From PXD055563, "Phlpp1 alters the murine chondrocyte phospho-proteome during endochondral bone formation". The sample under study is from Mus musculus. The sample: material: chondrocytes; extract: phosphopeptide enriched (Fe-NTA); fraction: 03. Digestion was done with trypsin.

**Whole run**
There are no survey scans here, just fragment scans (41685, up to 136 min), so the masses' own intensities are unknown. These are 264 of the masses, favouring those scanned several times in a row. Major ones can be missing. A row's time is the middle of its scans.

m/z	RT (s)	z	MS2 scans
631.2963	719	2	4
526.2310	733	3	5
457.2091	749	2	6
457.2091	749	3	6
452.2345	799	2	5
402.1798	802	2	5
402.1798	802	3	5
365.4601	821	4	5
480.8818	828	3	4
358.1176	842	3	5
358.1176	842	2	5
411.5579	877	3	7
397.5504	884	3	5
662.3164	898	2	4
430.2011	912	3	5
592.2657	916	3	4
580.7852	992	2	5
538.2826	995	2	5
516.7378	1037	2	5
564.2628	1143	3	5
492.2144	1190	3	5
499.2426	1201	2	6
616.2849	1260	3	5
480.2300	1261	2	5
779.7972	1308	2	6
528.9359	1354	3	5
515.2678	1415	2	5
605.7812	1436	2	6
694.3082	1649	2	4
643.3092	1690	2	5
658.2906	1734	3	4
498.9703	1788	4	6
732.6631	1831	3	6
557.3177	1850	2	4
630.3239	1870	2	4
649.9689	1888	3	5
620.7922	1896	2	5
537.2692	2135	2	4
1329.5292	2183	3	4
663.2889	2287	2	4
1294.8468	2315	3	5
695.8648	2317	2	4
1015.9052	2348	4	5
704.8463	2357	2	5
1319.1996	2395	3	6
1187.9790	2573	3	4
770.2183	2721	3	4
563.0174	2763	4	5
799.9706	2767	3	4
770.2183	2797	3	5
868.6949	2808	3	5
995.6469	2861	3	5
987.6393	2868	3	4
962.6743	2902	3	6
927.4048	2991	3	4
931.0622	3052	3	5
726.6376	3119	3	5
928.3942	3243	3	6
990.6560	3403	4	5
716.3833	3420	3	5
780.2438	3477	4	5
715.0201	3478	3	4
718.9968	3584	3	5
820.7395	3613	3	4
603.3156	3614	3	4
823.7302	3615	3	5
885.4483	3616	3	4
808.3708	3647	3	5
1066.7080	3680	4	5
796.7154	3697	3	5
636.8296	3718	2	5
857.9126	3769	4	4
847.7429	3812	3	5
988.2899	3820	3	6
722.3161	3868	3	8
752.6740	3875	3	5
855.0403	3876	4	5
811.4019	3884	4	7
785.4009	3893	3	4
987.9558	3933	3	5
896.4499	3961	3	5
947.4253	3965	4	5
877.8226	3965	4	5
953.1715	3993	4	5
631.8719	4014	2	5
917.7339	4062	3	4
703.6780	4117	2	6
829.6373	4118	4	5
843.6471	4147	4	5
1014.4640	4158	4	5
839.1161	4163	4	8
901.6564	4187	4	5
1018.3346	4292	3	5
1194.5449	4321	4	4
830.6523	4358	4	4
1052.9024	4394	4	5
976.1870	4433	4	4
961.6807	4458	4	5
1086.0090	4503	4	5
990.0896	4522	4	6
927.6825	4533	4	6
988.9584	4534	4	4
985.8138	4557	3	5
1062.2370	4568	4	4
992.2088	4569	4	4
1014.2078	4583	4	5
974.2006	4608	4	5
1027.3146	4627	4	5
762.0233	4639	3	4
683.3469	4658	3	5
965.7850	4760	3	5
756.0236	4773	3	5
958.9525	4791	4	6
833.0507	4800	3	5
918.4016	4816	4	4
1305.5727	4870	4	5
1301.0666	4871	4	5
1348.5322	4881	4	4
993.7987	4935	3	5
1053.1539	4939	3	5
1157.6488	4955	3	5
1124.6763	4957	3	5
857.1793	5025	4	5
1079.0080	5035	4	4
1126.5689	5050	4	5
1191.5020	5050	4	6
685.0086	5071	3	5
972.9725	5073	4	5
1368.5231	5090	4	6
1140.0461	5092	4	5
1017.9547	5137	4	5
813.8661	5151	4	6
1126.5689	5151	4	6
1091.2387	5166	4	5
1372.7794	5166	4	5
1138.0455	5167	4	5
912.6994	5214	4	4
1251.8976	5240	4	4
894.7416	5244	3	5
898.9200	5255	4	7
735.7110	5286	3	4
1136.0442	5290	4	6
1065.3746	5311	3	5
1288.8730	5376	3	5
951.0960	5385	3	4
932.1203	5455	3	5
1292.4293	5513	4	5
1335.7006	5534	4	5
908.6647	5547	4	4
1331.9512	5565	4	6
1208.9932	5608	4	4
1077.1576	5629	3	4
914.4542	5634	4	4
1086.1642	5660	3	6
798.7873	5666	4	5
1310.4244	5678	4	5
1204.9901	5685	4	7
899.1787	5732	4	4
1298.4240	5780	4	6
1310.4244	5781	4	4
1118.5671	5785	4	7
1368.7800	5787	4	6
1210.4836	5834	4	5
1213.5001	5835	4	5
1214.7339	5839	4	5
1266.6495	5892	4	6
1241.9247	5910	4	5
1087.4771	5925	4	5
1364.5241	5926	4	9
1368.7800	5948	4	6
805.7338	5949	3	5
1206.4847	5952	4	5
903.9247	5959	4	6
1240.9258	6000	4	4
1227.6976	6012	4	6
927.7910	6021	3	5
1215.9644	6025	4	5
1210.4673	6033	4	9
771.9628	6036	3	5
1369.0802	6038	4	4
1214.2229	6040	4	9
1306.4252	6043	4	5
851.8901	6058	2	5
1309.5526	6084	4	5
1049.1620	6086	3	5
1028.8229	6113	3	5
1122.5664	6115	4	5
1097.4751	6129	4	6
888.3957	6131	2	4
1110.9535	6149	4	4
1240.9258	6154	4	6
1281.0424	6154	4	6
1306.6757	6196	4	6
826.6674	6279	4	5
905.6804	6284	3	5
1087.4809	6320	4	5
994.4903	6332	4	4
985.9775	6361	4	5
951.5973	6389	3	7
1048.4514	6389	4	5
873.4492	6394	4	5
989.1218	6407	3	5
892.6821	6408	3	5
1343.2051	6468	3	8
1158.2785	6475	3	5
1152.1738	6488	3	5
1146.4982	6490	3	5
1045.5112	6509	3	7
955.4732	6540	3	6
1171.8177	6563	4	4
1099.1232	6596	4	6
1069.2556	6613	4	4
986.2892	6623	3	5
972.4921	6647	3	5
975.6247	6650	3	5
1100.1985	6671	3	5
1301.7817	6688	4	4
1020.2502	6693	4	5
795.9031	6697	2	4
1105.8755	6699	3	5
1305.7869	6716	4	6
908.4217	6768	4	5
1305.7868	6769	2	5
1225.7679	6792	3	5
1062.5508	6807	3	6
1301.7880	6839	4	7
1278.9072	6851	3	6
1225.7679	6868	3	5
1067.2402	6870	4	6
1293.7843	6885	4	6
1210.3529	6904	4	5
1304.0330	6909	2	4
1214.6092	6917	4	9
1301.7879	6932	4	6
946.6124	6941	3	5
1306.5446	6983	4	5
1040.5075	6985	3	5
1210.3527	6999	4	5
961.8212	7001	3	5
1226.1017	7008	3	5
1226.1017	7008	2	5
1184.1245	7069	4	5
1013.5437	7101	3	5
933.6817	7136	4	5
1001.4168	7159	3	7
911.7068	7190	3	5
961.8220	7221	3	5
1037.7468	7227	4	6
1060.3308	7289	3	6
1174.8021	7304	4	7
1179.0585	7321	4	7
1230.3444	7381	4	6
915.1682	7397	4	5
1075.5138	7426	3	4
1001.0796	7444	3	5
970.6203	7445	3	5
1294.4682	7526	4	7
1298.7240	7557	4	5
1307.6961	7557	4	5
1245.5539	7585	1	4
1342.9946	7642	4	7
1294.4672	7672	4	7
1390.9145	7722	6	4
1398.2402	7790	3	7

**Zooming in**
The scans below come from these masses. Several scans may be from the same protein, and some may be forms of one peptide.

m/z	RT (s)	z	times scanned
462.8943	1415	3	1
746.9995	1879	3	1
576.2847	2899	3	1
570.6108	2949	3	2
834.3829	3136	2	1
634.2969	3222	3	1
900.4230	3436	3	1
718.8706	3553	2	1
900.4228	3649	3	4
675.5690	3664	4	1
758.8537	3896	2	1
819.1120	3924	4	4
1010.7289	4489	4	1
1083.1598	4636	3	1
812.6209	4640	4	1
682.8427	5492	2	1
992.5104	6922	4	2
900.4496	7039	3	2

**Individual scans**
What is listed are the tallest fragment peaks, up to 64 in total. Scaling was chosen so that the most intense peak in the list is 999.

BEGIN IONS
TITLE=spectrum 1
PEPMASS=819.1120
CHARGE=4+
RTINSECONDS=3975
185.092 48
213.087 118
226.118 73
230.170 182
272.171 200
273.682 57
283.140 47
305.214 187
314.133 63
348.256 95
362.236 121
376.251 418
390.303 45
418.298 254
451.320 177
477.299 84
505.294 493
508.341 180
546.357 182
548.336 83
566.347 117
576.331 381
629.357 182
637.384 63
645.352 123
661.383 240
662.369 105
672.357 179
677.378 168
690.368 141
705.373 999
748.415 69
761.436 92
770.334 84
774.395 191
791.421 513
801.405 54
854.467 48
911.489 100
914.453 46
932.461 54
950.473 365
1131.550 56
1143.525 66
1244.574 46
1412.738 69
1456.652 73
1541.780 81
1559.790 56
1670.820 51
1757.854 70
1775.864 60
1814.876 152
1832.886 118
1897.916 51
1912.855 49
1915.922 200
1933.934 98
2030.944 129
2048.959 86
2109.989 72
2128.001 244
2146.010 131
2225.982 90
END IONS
Rank 1: (+304.21)-LQDSS(+79.97)DPDTGSEEEVSSRLSPPHS(+79.97)PR
Conf.: possible
Alternative assignments: (+304.21)-LQDSS(+79.97)DPDTGSEEEVSSRLS(+79.97)PPHSPR [unlikely]; (+304.21)-LQDSSDPDT(+79.97)GSEEEVSSRLSPPHS(+79.97)PR [unlikely]
These differ only in where the modification sits.
Source protein: Rho guanine nucleotide exchange factor 2 (Arhgef2, Q60875), if the peptide is right
Interpreted peaks (best match): 272.171 (y2), 305.214 (whole tag), 314.133 (PDT internal), 390.303 (a1), 418.298 (b1), 546.357 (b2), 661.383 (b3), 672.357 (y6-H3PO4), 748.415 (b4), 770.334 (y6), 932.461 (b6-H3PO4), 1559.790 (y14-H3PO4), 1775.864 (y16-H3PO4), 1832.886 (y17-H3PO4), 1912.855 (y17-H2O), 1933.934 (y18-H3PO4), 2048.959 (y19-H3PO4), 2146.010 (y20-H3PO4), 2225.982 (y20-H2O)

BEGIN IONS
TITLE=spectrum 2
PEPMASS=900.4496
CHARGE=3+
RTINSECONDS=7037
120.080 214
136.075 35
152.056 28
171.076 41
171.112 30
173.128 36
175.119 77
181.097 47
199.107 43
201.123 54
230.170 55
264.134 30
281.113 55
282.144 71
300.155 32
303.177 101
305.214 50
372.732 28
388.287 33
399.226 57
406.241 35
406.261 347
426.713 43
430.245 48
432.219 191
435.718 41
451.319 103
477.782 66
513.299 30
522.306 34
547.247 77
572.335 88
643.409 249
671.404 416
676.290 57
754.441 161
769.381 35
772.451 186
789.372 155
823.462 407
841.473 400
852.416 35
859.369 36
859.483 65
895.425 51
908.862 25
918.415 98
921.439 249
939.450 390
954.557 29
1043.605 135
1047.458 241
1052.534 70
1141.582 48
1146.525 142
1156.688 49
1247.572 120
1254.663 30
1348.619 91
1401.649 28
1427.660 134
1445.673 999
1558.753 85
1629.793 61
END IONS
Rank 1: (+304.21)-TPS(+79.97)VTSLALPTTVEELEDEGAR
Conf.: confident
Source protein: U3 small nucleolar RNA-associated protein 14 homolog A (Utp14a, Q640M1)
Interpreted peaks: 171.112 (PT-CO internal), 173.128 (VT-CO internal), 175.119 (y1), 181.097 (PT-H2O internal), 199.107 (PT internal), 201.123 (VT internal), 282.144 (PTT-H2O internal), 300.155 (PTT internal), 303.177 (y3), 305.214 (whole tag), 399.226 (PTTV internal), 406.261 (b1), 432.219 (y4), 547.247 (y5), 572.335 (b3-H3PO4), 671.404 (b4-H3PO4), 676.290 (y6), 769.381 (b4), 772.451 (b5-H3PO4), 789.372 (y7), 852.416 (b5-H2O), 859.483 (b6-H3PO4), 918.415 (y8), 939.450 (b6-H2O), 1043.605 (b8-H3PO4), 1047.458 (y9), 1052.534 (b7-H2O), 1141.582 (b8), 1146.525 (y10), 1156.688 (b9-H3PO4), 1247.572 (y11), 1254.663 (b9), 1348.619 (y12), 1427.660 (y13-H2O), 1445.673 (y13), 1558.753 (y14), 1629.793 (y15)

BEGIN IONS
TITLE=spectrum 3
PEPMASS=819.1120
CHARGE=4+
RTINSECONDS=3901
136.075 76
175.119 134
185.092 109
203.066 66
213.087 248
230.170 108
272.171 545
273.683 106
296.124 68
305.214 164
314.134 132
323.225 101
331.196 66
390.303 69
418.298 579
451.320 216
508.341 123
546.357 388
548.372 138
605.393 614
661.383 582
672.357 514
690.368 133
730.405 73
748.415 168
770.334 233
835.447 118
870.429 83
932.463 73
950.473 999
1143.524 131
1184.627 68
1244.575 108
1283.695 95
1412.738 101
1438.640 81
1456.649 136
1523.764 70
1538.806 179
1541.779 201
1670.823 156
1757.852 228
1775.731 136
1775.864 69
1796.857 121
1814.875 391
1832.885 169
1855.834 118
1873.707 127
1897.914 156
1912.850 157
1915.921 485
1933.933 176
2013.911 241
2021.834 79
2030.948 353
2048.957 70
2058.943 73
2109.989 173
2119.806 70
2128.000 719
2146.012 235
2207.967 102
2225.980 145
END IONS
Rank 1: (+304.21)-LQDSSDPDTGSEEEVSSRLS(+79.97)PPHS(+79.97)PR
Conf.: possible
Alternative assignments: (+304.21)-LQDSSDPDT(+79.97)GSEEEVSSRLSPPHS(+79.97)PR [unlikely]; (+304.21)-LQDSSDPDTGS(+79.97)EEEVSSRLSPPHS(+79.97)PR [unlikely]; (+304.21)-LQDSSDPDTGSEEEVSS(+79.97)RLSPPHS(+79.97)PR [unlikely]
These differ only in where the modification sits.
Source protein: Rho guanine nucleotide exchange factor 2 (Arhgef2, Q60875), if the peptide is right
Interpreted peaks (best match): 175.119 (y1), 272.171 (y2), 296.124 (PDT-H2O internal), 305.214 (whole tag), 314.134 (PDT internal), 390.303 (a1), 418.298 (b1), 546.357 (b2), 661.383 (b3), 672.357 (y6-H3PO4), 730.405 (b4-H2O), 748.415 (b4), 770.334 (y6), 835.447 (b5), 932.463 (b6-H2O), 950.473 (b6), 1855.834 (y16-H3PO4), 1912.850 (y17-H3PO4), 2013.911 (y18-H3PO4), 2225.980 (y20-H3PO4)

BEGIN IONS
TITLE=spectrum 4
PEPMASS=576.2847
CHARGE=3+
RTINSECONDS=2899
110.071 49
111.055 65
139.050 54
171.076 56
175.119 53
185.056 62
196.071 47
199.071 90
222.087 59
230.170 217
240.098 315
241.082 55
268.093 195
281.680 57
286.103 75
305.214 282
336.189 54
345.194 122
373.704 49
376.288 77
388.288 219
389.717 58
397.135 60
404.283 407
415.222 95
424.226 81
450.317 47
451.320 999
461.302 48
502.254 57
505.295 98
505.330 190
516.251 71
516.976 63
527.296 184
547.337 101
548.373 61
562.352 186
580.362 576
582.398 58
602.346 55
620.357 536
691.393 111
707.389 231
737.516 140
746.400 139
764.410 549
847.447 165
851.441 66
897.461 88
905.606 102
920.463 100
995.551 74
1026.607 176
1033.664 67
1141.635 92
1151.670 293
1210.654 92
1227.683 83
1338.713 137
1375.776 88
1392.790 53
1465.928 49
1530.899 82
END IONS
Rank 1: (+304.21)-VTDSGSS(+79.97)EEK(+304.21)
Conf.: confident
Source protein: Osteopontin (Spp1, P10923)
Interpreted peaks: 281.680 (y2-H2O^2), 305.214 (whole tag), 376.288 (a1), 389.717 (y4-H3PO4^2), 404.283 (b1), 451.320 (y1), 505.330 (b2), 562.352 (y2-H2O), 580.362 (y2), 602.346 (b3-H2O), 620.357 (b3), 691.393 (y3-H2O), 707.389 (b4), 746.400 (b5-H2O), 764.410 (b5), 851.441 (b6), 920.463 (b7-H3PO4)

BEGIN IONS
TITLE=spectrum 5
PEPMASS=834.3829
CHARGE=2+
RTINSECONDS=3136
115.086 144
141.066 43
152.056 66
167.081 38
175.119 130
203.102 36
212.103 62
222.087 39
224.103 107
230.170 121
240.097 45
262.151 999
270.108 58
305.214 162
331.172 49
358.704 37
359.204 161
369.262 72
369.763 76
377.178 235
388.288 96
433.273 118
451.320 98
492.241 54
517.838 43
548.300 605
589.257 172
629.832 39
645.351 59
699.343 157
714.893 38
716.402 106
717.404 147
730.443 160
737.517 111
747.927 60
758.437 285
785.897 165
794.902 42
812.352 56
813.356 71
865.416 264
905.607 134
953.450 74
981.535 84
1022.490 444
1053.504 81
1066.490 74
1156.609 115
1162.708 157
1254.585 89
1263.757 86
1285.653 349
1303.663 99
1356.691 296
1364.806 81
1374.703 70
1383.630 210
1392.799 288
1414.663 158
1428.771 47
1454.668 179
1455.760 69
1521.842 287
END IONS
Rank 1: (+304.21)-QANS(+79.97)S(+79.97)VAQRSR
Conf.: possible
Alternative assignments: (+304.21)-QANS(+79.97)SVAQRS(+79.97)R [unlikely]; (+304.21)-QANSS(+79.97)VAQRS(+79.97)R [unlikely]
These differ only in where the modification sits.
Source protein: Gene model 608, (NCBI) (Usf3, B2RUQ2), if the peptide is right
Interpreted peaks (best match): 175.119 (y1), 262.151 (y2), 305.214 (whole tag), 433.273 (b1), 716.402 (y6), 865.416 (y7-H2O), 953.450 (b6-H3PO4), 1066.490 (y9-H3PO4)

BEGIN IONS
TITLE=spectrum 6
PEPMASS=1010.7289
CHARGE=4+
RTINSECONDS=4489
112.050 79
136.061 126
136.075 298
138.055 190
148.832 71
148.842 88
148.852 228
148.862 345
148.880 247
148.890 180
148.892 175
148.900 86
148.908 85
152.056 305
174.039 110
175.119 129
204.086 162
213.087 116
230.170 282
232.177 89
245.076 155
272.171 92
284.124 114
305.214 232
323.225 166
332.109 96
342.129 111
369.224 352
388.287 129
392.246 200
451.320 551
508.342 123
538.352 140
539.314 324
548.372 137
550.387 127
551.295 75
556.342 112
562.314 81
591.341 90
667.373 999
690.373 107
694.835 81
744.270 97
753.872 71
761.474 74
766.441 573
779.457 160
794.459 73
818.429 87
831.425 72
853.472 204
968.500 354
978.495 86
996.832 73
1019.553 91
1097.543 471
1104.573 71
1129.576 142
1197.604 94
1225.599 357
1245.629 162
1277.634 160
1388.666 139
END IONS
Rank 1: (+304.21)-SFQVSDEQYPDATDEDLTS(+79.97)HM(+15.99)K(+304.21)SGESK(+304.21)
Conf.: unlikely
Alternative assignments: (+304.21)-SFQVSDEQYPDATDEDLTSHM(+15.99)K(+304.21)S(+79.97)GESK(+304.21) [unlikely]; (+304.21)-SFQVSDEQYPDAT(+79.97)DEDLTSHM(+15.99)K(+304.21)SGESK(+304.21) [unlikely]; (+304.21)-SFQVSDEQYPDATDEDLT(+79.97)SHM(+15.99)K(+304.21)SGESK(+304.21) [unlikely]
These differ only in where the modification sits.
Source protein: Osteopontin (Spp1, P10923)
Interpreted peaks (best match): 136.075 (imm. Y), 213.087 (PD internal), 245.076 (DE internal), 284.124 (PDA internal), 305.214 (whole tag), 332.109 (SDE internal), 392.246 (b1), 451.320 (y1), 538.352 (y2), 539.314 (b2), 667.373 (b3), 766.441 (b4), 853.472 (b5), 968.500 (b6), 1097.543 (b7), 1197.604 (a8), 1225.599 (b8), 1277.634 (y18-H3PO4^2), 1388.666 (b9)

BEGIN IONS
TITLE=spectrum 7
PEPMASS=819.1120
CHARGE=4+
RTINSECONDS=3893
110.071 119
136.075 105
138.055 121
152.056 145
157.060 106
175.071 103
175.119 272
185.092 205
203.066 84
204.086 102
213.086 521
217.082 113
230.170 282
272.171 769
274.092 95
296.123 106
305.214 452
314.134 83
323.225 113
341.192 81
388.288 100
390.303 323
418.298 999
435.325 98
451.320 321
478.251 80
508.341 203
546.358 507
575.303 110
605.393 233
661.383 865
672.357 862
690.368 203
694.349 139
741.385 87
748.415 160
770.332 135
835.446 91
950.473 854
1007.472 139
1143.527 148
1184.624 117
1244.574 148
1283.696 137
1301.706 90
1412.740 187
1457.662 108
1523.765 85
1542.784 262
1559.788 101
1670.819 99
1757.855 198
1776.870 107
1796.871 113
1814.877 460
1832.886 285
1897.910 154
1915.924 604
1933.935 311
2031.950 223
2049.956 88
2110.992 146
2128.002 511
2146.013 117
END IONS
Rank 1: (+304.21)-LQDSSDPDT(+79.97)GSEEEVSSRLSPPHS(+79.97)PR
Conf.: possible
Alternative assignments: (+304.21)-LQDSSDPDTGS(+79.97)EEEVSSRLSPPHS(+79.97)PR [unlikely]; (+304.21)-LQDSSDPDTGSEEEVSSRLS(+79.97)PPHS(+79.97)PR [unlikely]
These differ only in where the modification sits.
Source protein: Rho guanine nucleotide exchange factor 2 (Arhgef2, Q60875)
Interpreted peaks (best match): 110.071 (imm. H), 157.060 (SS-H2O internal), 175.071 (SS internal), 175.119 (y1), 185.092 (SP internal), 203.066 (DS internal), 213.086 (DP internal), 217.082 (SE internal), 272.171 (y2), 305.214 (whole tag), 341.192 (y3-H3PO4), 390.303 (a1), 418.298 (b1), 478.251 (y4-H3PO4), 546.358 (b2), 575.303 (y5-H3PO4), 661.383 (b3), 672.357 (y6-H3PO4), 748.415 (b4), 770.332 (y6), 835.446 (b5), 950.473 (b6), 1301.706 (y12-H3PO4), 1559.788 (y14-H3PO4), 1832.886 (y17-H3PO4)

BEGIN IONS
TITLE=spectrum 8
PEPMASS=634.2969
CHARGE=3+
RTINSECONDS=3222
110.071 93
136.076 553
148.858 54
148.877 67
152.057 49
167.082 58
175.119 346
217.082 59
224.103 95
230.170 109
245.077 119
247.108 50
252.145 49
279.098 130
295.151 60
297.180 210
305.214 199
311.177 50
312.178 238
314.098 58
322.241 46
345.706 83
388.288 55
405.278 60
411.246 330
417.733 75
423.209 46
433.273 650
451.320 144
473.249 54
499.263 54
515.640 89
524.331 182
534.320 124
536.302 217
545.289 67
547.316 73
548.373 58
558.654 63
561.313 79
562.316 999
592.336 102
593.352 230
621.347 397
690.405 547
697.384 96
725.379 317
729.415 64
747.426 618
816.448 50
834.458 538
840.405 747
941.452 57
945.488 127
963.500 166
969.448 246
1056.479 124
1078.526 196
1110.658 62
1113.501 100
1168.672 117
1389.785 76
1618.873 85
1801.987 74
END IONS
Rank 1: (+304.21)-QEYDESGPS(+79.97)IVHR
Conf.: confident
Source protein: Actin, cytoplasmic 2 (Actg1, P63260) (or a close relative)
Interpreted peaks: 110.071 (imm. H), 136.076 (imm. Y), 175.119 (y1), 217.082 (ES internal), 245.077 (DE internal), 279.098 (YD internal), 295.151 (y2-NH3), 297.180 (y5-H3PO4^2), 305.214 (whole tag), 312.178 (y2), 345.706 (y6-H3PO4^2), 405.278 (a1), 411.246 (y3), 417.733 (y8-H3PO4^2), 423.209 (y7^2), 433.273 (b1), 524.331 (y4), 534.320 (a2), 545.289 (b2-NH3), 562.316 (b2), 593.352 (y5-H3PO4), 690.405 (y6-H3PO4), 697.384 (a3), 725.379 (b3), 747.426 (y7-H3PO4), 834.458 (y8-H3PO4), 840.405 (b4), 941.452 (a5), 963.500 (y9-H3PO4), 969.448 (b5), 1056.479 (b6), 1078.526 (y10-H3PO4), 1113.501 (b7)

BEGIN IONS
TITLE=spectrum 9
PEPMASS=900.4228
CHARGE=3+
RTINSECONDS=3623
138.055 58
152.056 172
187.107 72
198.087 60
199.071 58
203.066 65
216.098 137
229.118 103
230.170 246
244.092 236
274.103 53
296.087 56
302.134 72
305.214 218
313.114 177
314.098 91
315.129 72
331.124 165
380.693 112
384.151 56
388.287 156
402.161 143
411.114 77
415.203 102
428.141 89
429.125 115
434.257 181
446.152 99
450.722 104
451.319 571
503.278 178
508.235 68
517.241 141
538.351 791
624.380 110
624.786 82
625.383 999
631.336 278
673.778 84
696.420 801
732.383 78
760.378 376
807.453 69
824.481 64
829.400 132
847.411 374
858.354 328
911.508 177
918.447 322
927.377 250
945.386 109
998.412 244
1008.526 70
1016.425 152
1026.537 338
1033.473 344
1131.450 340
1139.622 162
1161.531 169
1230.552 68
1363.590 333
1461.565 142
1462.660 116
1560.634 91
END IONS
Rank 1: (+304.21)-ES(+79.97)QESADQSDVIDSQASSK(+304.21)
Conf.: confident
Source protein: Osteopontin (Spp1, P10923)
Interpreted peaks: 198.087 (QS-H2O internal), 203.066 (SD internal), 216.098 (QS internal), 229.118 (ID internal), 244.092 (DQ internal), 274.103 (SAD internal), 302.134 (SDV internal), 305.214 (whole tag), 313.114 (DQS-H2O internal), 315.129 (ADQ internal), 331.124 (DQS internal), 402.161 (SADQ internal), 434.257 (b1), 446.152 (DQSD internal), 451.319 (y1), 503.278 (b2-H3PO4), 538.351 (y2), 625.383 (y3), 631.336 (b3-H3PO4), 696.420 (y4), 760.378 (b4-H3PO4), 807.453 (y5-NH3), 824.481 (y5), 847.411 (b5-H3PO4), 858.354 (b4), 911.508 (y6), 918.447 (b6-H3PO4), 927.377 (b5-H2O), 945.386 (b5), 998.412 (b6-H2O), 1008.526 (y7-H2O), 1016.425 (b6), 1026.537 (y7), 1033.473 (b7-H3PO4), 1131.450 (b7), 1139.622 (y8), 1161.531 (b8-H3PO4), 1363.590 (b10-H3PO4), 1461.565 (b10), 1462.660 (b11-H3PO4), 1560.634 (b11)

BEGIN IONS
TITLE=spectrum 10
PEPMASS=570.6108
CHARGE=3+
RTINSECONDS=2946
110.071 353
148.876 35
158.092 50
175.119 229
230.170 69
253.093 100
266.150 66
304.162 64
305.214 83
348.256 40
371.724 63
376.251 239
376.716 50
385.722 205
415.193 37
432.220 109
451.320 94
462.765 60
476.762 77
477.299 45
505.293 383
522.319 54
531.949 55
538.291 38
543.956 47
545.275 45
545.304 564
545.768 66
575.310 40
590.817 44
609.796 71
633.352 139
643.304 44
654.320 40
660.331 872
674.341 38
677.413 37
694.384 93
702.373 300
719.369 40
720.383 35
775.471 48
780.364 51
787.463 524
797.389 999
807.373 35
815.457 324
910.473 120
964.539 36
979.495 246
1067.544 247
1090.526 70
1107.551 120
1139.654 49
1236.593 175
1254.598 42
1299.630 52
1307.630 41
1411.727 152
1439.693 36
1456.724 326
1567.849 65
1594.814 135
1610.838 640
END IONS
Rank 1: (+304.21)-AEQS(+79.97)LHDLQER
Conf.: confident
Source protein: Stromal interaction molecule 1 (Stim1, P70302)
Interpreted peaks: 110.071 (imm. H), 158.092 (y1-NH3), 175.119 (y1), 253.093 (HD internal), 304.162 (y2), 305.214 (whole tag), 348.256 (a1), 376.251 (b1), 415.193 (y3-NH3), 432.220 (y3), 476.762 (b6-H3PO4^2), 477.299 (a2), 505.293 (b2), 545.304 (y4), 590.817 (b8-H3PO4^2), 633.352 (b3), 643.304 (y5-NH3), 660.331 (y5), 702.373 (b4-H3PO4), 719.369 (b10-H3PO4^2), 780.364 (y6-NH3), 797.389 (y6), 815.457 (b5-H3PO4), 910.473 (y7), 979.495 (y8-H3PO4), 1067.544 (b7-H3PO4), 1107.551 (y9-H3PO4), 1236.593 (y10-H3PO4)

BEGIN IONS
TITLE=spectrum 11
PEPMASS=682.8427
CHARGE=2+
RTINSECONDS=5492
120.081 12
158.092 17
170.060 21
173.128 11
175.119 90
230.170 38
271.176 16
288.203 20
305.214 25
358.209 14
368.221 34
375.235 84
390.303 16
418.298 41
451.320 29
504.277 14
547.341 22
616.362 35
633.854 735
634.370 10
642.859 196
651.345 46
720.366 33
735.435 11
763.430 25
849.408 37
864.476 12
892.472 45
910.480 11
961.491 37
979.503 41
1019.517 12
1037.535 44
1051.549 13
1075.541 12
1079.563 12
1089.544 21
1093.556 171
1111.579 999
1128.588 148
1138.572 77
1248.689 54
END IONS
Rank 1: (+304.21)-LES(+79.97)FESLR
Conf.: confident
Source protein: Rho guanine nucleotide exchange factor 2 (Arhgef2, Q60875)
Interpreted peaks: 120.081 (imm. F), 158.092 (y1-NH3), 175.119 (y1), 271.176 (y2-NH3), 288.203 (y2), 305.214 (whole tag), 358.209 (y3-NH3), 375.235 (y3), 390.303 (a1), 418.298 (b1), 504.277 (y4), 547.341 (b2), 616.362 (b3-H3PO4), 633.854 (precursor-H3PO4^2), 651.345 (y5), 720.366 (y6-H3PO4), 763.430 (b4-H3PO4), 849.408 (y7-H3PO4), 892.472 (b5-H3PO4), 979.503 (b6-H3PO4)

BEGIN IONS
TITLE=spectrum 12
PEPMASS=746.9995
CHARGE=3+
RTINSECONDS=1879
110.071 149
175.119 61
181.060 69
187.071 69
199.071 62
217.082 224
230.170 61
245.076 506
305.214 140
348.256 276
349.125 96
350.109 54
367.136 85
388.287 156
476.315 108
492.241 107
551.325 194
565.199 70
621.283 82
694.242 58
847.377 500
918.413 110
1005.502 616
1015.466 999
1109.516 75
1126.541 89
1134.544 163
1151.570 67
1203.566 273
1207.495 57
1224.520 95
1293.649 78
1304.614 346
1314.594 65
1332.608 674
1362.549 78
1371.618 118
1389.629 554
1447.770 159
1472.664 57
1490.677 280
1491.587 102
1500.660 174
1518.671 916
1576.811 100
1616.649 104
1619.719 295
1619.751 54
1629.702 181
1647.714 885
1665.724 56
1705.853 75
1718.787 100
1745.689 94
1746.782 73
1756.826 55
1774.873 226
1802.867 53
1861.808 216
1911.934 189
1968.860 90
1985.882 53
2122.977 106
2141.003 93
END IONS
Rank 1: unidentified

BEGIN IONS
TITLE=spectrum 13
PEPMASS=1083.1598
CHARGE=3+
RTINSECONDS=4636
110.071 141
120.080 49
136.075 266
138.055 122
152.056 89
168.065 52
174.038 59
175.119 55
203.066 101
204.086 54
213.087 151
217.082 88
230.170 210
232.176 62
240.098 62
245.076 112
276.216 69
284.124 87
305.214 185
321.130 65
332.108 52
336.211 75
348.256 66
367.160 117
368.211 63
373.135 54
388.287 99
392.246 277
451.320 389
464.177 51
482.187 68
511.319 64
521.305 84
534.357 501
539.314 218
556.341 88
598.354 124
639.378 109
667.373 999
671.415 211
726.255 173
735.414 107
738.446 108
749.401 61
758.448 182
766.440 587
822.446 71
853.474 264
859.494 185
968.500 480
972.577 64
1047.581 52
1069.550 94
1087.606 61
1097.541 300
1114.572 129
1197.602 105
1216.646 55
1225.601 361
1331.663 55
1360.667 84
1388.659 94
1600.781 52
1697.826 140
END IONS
Rank 1: (+304.21)-SFQVSDEQYPDATDEDLT(+79.97)SHM(+15.99)K(+304.21)
Conf.: possible
Alternative assignments: (+304.21)-SFQVSDEQYPDAT(+79.97)DEDLTSHM(+15.99)K(+304.21) [possible]
These differ only in where the modification sits.
Source protein: Osteopontin (Spp1, P10923)
Interpreted peaks (best match): 110.071 (imm. H), 120.080 (imm. F), 136.075 (imm. Y), 203.066 (SD internal), 213.087 (PD internal), 217.082 (TD internal), 245.076 (DE internal), 284.124 (PDA internal), 305.214 (whole tag), 332.108 (SDE internal), 336.211 (y3-CH4SO^2), 368.211 (y3^2), 373.135 (DEQ internal), 392.246 (b1), 451.320 (y1), 511.319 (a2), 521.305 (b2-H2O), 534.357 (y2-CH4SO), 539.314 (b2), 598.354 (y2), 639.378 (a3), 667.373 (b3), 671.415 (y3-CH4SO), 735.414 (y3), 738.446 (a4), 758.448 (y4-CH4SO), 766.440 (b4), 822.446 (y4), 853.474 (b5), 968.500 (b6), 1069.550 (a7), 1097.541 (b7), 1197.602 (a8), 1225.601 (b8), 1360.667 (a9), 1388.659 (b9)

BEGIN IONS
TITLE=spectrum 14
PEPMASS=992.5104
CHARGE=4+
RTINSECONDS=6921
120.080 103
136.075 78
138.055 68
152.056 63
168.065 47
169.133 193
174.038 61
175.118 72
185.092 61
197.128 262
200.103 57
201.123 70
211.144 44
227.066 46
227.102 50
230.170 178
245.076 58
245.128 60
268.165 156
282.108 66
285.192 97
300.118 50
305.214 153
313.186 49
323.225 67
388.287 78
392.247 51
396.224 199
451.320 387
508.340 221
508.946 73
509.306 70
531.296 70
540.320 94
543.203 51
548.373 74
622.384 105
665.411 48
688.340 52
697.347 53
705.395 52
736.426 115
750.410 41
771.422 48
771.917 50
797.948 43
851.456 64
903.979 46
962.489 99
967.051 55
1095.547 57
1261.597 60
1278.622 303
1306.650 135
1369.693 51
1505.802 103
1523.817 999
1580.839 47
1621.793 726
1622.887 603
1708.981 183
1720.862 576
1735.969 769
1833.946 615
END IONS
Rank 1: (+304.21)-SGES(+79.97)K(+304.21)ESLDVIPVAQLLSM(+15.99)PSDQDNNGK(+304.21)
Conf.: probable
Source protein: Osteopontin (Spp1, P10923)
Interpreted peaks: 169.133 (PV-CO internal), 185.092 (PS internal), 197.128 (PV internal), 200.103 (AQ internal), 201.123 (SL internal), 211.144 (IP internal), 268.165 (PVA internal), 282.108 (PSD-H2O internal), 300.118 (PSD internal), 305.214 (whole tag), 313.186 (AQL internal), 392.247 (b1), 396.224 (PVAQ internal), 451.320 (y1), 508.340 (y2), 509.306 (PVAQL internal), 540.320 (b5-H3PO4^2), 543.203 (PSDQD internal), 622.384 (y3), 688.340 (b7-H2O^2), 697.347 (b7^2), 736.426 (y4), 851.456 (y5), 962.489 (y6-NH3), 1261.597 (y9-NH3), 1278.622 (y9), 1306.650 (b6), 1523.817 (b9-H3PO4), 1621.793 (b9), 1622.887 (b10-H3PO4), 1720.862 (b10), 1735.969 (b11-H3PO4), 1833.946 (b11)

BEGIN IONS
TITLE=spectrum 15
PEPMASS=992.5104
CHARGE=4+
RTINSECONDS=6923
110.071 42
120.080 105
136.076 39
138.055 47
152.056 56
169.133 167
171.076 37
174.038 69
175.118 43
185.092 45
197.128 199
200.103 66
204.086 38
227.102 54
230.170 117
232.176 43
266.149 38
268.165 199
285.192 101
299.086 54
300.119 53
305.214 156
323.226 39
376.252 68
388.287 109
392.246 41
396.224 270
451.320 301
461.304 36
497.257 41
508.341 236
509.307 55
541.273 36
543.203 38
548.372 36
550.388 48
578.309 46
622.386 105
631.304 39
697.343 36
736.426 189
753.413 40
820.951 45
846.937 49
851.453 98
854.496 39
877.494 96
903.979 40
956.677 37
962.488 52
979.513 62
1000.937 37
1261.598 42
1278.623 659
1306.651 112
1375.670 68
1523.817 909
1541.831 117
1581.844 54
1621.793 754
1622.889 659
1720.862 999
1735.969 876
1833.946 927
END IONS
The same precursor as scan 14 and at about the same time. The peaks in common include scan 14's b10, b11, y1, y2, y3, y4, y5 and y9.
Rank 1: (+304.21)-SGES(+79.97)K(+304.21)ESLDVIPVAQLLSM(+15.99)PSDQDNNGK(+304.21)
Conf.: probable
Source protein: Osteopontin (Spp1, P10923)
Interpreted peaks: 169.133 (PV-CO internal), 185.092 (PS internal), 197.128 (PV internal), 200.103 (AQ internal), 268.165 (PVA internal), 300.119 (PSD internal), 305.214 (whole tag), 392.246 (b1), 396.224 (PVAQ internal), 451.320 (y1), 508.341 (y2), 509.307 (PVAQL internal), 543.203 (PSDQD internal), 578.309 (b3), 622.386 (y3), 631.304 (y9-NH3^2), 697.343 (b7^2), 736.426 (y4), 851.453 (y5), 962.488 (y6-NH3), 979.513 (y6), 1261.598 (y9-NH3), 1278.623 (y9), 1306.651 (b6), 1375.670 (b7-H2O), 1523.817 (b9-H3PO4), 1621.793 (b9), 1622.889 (b10-H3PO4), 1720.862 (b10), 1735.969 (b11-H3PO4), 1833.946 (b11)

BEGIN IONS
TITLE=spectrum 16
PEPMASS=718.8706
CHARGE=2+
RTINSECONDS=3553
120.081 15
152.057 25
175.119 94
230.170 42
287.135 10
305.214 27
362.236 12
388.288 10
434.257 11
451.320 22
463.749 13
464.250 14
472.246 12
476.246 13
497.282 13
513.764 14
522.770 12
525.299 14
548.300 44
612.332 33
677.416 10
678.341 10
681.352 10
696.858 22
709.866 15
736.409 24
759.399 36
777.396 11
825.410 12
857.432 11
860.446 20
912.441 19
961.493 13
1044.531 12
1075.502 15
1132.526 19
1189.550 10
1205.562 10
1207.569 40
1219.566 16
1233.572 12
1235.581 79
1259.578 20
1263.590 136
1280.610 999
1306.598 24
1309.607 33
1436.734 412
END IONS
Rank 1: (+304.21)-GYSFTTTAER
Conf.: probable
Source protein: Actin, cytoplasmic 2 (Actg1, P63260) (or a close relative)
Interpreted peaks: 120.081 (imm. F), 175.119 (y1), 287.135 (y2-NH3), 305.214 (whole tag), 362.236 (b1), 476.246 (y4), 525.299 (b2), 612.332 (b3), 678.341 (y6), 709.866 (precursor-H2O^2), 759.399 (b4), 825.410 (y7), 860.446 (b5), 912.441 (y8), 961.493 (b6), 1044.531 (b7-H2O), 1075.502 (y9), 1436.734 (precursor)

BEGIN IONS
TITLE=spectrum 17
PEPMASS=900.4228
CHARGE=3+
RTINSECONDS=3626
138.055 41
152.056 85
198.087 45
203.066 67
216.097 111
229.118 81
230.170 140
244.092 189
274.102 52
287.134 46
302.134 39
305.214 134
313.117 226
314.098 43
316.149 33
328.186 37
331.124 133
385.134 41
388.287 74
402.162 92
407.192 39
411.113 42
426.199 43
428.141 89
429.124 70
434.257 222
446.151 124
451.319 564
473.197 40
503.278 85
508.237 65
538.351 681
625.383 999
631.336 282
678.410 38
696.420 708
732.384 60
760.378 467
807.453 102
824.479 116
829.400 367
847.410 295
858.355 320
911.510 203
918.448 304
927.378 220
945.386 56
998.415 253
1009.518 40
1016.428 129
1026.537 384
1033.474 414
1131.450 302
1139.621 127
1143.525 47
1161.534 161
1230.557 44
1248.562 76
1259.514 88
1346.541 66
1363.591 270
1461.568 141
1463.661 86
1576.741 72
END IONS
The same precursor as scan 9 and at about the same time. The peaks in common include scan 9's y1, y2, y3, y4, y5, y6, y7 and y8.
Rank 1: (+304.21)-ES(+79.97)QESADQSDVIDSQASSK(+304.21)
Conf.: confident
Source protein: Osteopontin (Spp1, P10923)
Interpreted peaks: 198.087 (QS-H2O internal), 203.066 (SD internal), 216.097 (QS internal), 229.118 (ID internal), 244.092 (DQ internal), 274.102 (SAD internal), 287.134 (SQA internal), 302.134 (SDV internal), 305.214 (whole tag), 316.149 (IDS internal), 328.186 (DVI internal), 331.124 (DQS internal), 402.162 (SADQ internal), 434.257 (b1), 446.151 (DQSD internal), 451.319 (y1), 503.278 (b2-H3PO4), 538.351 (y2), 625.383 (y3), 631.336 (b3-H3PO4), 678.410 (y4-H2O), 696.420 (y4), 760.378 (b4-H3PO4), 807.453 (y5-NH3), 824.479 (y5), 847.410 (b5-H3PO4), 858.355 (b4), 911.510 (y6), 918.448 (b6-H3PO4), 927.378 (b5-H2O), 945.386 (b5), 998.415 (b6-H2O), 1009.518 (y7-NH3), 1016.428 (b6), 1026.537 (y7), 1033.474 (b7-H3PO4), 1131.450 (b7), 1139.621 (y8), 1161.534 (b8-H3PO4), 1248.562 (b9-H3PO4), 1259.514 (b8), 1346.541 (b9), 1363.591 (b10-H3PO4), 1461.568 (b10)

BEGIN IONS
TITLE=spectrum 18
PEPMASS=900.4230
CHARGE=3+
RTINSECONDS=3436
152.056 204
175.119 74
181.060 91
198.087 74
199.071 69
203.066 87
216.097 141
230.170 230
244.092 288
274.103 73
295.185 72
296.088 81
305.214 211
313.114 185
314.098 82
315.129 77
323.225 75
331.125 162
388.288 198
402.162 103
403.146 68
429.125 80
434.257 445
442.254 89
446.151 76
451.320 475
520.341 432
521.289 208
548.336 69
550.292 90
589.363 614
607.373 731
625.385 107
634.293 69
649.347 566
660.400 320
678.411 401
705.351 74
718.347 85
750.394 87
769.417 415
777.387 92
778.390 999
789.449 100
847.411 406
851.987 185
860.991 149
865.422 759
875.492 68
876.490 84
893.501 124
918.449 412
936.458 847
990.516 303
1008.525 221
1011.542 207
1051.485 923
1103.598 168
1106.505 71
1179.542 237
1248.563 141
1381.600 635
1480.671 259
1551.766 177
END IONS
Rank 1: (+304.21)-ESQESADQSDVIDSQASS(+79.97)K(+304.21)
Conf.: confident
Source protein: Osteopontin (Spp1, P10923)
Interpreted peaks: 198.087 (SQ-H2O internal), 203.066 (SD internal), 216.097 (SQ internal), 244.092 (DQ internal), 274.103 (SAD internal), 305.214 (whole tag), 313.114 (DQS-H2O internal), 315.129 (ADQ internal), 331.125 (DQS internal), 402.162 (SADQ internal), 403.146 (ESAD internal), 434.257 (b1), 446.151 (DQSD internal), 451.320 (y1), 520.341 (y2-H3PO4), 521.289 (b2), 607.373 (y3-H3PO4), 649.347 (b3), 678.411 (y4-H3PO4), 705.351 (y3), 750.394 (a4), 778.390 (b4), 847.411 (b5-H2O), 865.422 (b5), 893.501 (y6-H3PO4), 918.449 (b6-H2O), 936.458 (b6), 1008.525 (y7-H3PO4), 1051.485 (b7), 1106.505 (y7), 1179.542 (b8), 1248.563 (b9-H2O), 1381.600 (b10), 1480.671 (b11)

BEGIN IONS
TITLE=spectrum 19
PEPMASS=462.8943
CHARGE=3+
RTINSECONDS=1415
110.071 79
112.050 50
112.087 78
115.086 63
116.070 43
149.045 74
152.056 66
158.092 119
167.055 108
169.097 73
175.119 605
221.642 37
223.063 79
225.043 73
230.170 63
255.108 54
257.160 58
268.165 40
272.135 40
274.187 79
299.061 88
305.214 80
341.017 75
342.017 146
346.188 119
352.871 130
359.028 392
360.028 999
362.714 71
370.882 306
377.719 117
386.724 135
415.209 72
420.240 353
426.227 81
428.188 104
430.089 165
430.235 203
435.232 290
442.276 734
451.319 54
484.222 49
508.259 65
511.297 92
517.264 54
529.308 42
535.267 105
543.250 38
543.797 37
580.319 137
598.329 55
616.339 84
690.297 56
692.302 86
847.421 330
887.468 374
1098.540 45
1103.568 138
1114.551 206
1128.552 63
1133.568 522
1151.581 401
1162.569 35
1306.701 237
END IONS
Rank 1: (+304.21)-DDRS(+79.97)SPAVR
Conf.: possible
Alternative assignments: (+304.21)-DDRSS(+79.97)PAVR [possible]
These differ only in where the modification sits.
Source protein: Short stature homeobox protein 2 (Shox2, P70390)
Interpreted peaks (best match): 112.087 (imm. R-NH3), 158.092 (y1-NH3), 175.119 (y1), 221.642 (y4^2), 257.160 (y2-NH3), 268.165 (PAV internal), 274.187 (y2), 305.214 (whole tag), 346.188 (b3^2), 377.719 (y7-H3PO4^2), 420.240 (b1), 430.235 (precursor-H3PO4^3), 435.232 (y8-H3PO4^2), 442.276 (y4), 484.222 (y8^2), 508.259 (b7-H3PO4^2), 511.297 (y5-H2O), 529.308 (y5), 535.267 (b2), 598.329 (y6-H3PO4), 847.421 (b5-H3PO4)

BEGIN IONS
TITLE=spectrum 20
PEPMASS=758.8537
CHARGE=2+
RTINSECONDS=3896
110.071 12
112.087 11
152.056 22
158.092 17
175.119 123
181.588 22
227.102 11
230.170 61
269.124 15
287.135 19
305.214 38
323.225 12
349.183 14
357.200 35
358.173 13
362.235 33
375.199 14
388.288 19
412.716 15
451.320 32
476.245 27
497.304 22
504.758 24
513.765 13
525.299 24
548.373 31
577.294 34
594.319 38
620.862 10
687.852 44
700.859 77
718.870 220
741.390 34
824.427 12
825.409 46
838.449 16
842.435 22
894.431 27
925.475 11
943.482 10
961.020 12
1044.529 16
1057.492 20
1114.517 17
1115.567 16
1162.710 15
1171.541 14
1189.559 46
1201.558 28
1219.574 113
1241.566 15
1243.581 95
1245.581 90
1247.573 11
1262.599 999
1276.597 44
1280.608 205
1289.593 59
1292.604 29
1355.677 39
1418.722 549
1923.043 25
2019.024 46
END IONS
Relative to scan 16, this peptide measures about 79.97 Da heavier. Recurring here: scan 16's b1, b2, y1, y4 and y7.
Rank 1: (+304.21)-GYS(+79.97)FTTTAER
Conf.: probable
Source protein: Actin, cytoplasmic 2 (Actg1, P63260) (or a close relative)
Interpreted peaks: 112.087 (imm. R-NH3), 158.092 (y1-NH3), 175.119 (y1), 287.135 (y2-NH3), 305.214 (whole tag), 358.173 (y3-NH3), 362.235 (b1), 375.199 (y3), 476.245 (y4), 497.304 (a2), 525.299 (b2), 577.294 (y5), 594.319 (b3-H3PO4), 741.390 (b4-H3PO4), 825.409 (y7), 842.435 (b5-H3PO4), 894.431 (y8-H3PO4), 943.482 (b6-H3PO4), 1044.529 (b7-H3PO4), 1057.492 (y9-H3PO4), 1115.567 (b8-H3PO4)

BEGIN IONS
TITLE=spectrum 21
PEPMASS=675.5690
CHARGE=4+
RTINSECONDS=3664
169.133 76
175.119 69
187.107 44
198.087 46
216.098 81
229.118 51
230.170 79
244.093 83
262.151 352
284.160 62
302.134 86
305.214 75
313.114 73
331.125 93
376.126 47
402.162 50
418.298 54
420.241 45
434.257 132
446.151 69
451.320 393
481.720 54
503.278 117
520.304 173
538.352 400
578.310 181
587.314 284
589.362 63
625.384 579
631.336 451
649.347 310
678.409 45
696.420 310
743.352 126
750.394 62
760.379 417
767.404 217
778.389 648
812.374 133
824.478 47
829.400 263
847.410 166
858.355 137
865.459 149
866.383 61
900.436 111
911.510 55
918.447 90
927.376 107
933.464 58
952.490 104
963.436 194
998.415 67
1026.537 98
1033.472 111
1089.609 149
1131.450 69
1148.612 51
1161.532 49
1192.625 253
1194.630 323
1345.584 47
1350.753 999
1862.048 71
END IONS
Same neutral mass as scan 9, at another charge. Shared peaks include that scan's b7, y1, y2, y3, y4, y5, y6 and y7.
Rank 1: (+304.21)-ES(+79.97)QESADQSDVIDSQASSK(+304.21)
Conf.: probable
Alternative assignments: (+304.21)-ESQES(+79.97)ADQSDVIDSQASSK(+304.21) [unlikely]
These differ only in where the modification sits.
Source protein: Osteopontin (Spp1, P10923)
Interpreted peaks (best match): 302.134 (SDV internal), 305.214 (whole tag), 313.114 (DQS-H2O internal), 331.125 (DQS internal), 402.162 (SADQ internal), 434.257 (b1), 446.151 (DQSD internal), 451.320 (y1), 503.278 (b2-H3PO4), 538.352 (y2), 625.384 (y3), 631.336 (b3-H3PO4), 678.409 (y4-H2O), 696.420 (y4), 760.379 (b4-H3PO4), 824.478 (y5), 847.410 (b5-H3PO4), 858.355 (b4), 911.510 (y6), 918.447 (b6-H3PO4), 927.376 (b5-H2O), 998.415 (b6-H2O), 1026.537 (y7), 1033.472 (b7-H3PO4), 1131.450 (b7), 1161.532 (b8-H3PO4)

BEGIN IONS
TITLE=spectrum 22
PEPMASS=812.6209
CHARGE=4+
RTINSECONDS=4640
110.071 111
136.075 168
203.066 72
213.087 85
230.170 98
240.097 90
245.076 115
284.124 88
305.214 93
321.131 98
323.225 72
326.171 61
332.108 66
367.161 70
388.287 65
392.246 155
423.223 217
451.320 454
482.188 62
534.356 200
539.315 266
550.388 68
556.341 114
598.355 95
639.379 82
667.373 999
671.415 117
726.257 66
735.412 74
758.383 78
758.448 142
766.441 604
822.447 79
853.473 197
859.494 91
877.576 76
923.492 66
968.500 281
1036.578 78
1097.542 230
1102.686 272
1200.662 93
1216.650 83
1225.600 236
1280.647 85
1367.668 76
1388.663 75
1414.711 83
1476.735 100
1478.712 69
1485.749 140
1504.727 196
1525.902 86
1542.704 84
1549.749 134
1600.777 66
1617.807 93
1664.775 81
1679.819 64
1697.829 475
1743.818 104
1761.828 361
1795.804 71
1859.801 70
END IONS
Rank 1: (+304.21)-SFQVSDEQYPDAT(+79.97)DEDLTSHM(+15.99)K(+304.21)
Conf.: confident
Source protein: Osteopontin (Spp1, P10923)
Interpreted peaks: 110.071 (imm. H), 136.075 (imm. Y), 203.066 (SD internal), 213.087 (PD internal), 245.076 (DE internal), 284.124 (PDA internal), 305.214 (whole tag), 332.108 (SDE internal), 392.246 (b1), 451.320 (y1), 534.356 (y2-CH4SO), 539.315 (b2), 598.355 (y2), 639.379 (a3), 667.373 (b3), 671.415 (y3-CH4SO), 735.412 (y3), 758.448 (y4-CH4SO), 766.441 (b4), 822.447 (y4), 853.473 (b5), 859.494 (y5-CH4SO), 923.492 (y5), 968.500 (b6), 1036.578 (y6), 1097.542 (b7), 1216.650 (y8-CH4SO), 1225.600 (b8), 1280.647 (y8), 1388.663 (b9), 1478.712 (y10-H3PO4), 1549.749 (y11-H3PO4), 1664.775 (y12-H3PO4), 1761.828 (y13-H3PO4), 1795.804 (y13-CH4SO), 1859.801 (y13)

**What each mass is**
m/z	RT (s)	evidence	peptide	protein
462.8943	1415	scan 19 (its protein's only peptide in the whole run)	(+304.21)-DDRS(+79.97)SPAVR (site uncertain)	Shox2 (rests on one peptide)
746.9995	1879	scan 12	unknown	-
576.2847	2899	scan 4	(+304.21)-VTDSGSS(+79.97)EEK(+304.21)	Spp1
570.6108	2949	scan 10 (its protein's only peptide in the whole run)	(+304.21)-AEQS(+79.97)LHDLQER	Stim1 (rests on one peptide)
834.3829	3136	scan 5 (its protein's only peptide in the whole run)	(+304.21)-QANS(+79.97)S(+79.97)VAQRSR (only a guess)	Usf3, if the peptide is right (rests on one peptide)
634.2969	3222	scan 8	(+304.21)-QEYDESGPS(+79.97)IVHR	Actg1 (or a close relative)
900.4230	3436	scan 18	(+304.21)-ESQESADQSDVIDSQASS(+79.97)K(+304.21)	Spp1
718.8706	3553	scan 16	(+304.21)-GYSFTTTAER	Actg1 (or a close relative)
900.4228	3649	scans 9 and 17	(+304.21)-ES(+79.97)QESADQSDVIDSQASSK(+304.21)	Spp1
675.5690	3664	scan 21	(+304.21)-ES(+79.97)QESADQSDVIDSQASSK(+304.21) (site uncertain)	Spp1
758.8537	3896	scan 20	(+304.21)-GYS(+79.97)FTTTAER	Actg1 (or a close relative)
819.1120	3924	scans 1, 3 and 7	(+304.21)-LQDSSDPDT(+79.97)GSEEEVSSRLSPPHS(+79.97)PR (site uncertain)	Arhgef2
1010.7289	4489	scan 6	(+304.21)-SFQVSDEQYPDATDEDLTS(+79.97)HM(+15.99)K(+304.21)SGESK(+304.21) (site uncertain)	Spp1
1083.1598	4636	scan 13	(+304.21)-SFQVSDEQYPDATDEDLT(+79.97)SHM(+15.99)K(+304.21) (site uncertain)	Spp1
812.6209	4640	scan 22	(+304.21)-SFQVSDEQYPDAT(+79.97)DEDLTSHM(+15.99)K(+304.21)	Spp1
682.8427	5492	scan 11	(+304.21)-LES(+79.97)FESLR	Arhgef2
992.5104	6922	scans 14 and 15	(+304.21)-SGES(+79.97)K(+304.21)ESLDVIPVAQLLSM(+15.99)PSDQDNNGK(+304.21)	Spp1
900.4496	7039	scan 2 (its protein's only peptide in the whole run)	(+304.21)-TPS(+79.97)VTSLALPTTVEELEDEGAR	Utp14a (rests on one peptide)

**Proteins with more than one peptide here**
- Scans 4, 6, 9, 13, 14, 15, 17, 18, 21 and 22: 5 peptides of Osteopontin (Spp1, P10923). These scans cover residues 21-30, 158-207 and 230-248 of its 294 residues.
- Scans 7 and 11: 2 peptides of Rho guanine nucleotide exchange factor 2 (Arhgef2, Q60875). These scans cover residues 644-651 and 936-961 of its 985 residues. Scans 1 and 3 may belong here too.
- Scans 8, 16 and 20: 2 peptides of Actin, cytoplasmic 2 (Actg1, P63260). These scans cover residues 197-206 and 360-372 of its 375 residues. Each could also come from a close relative.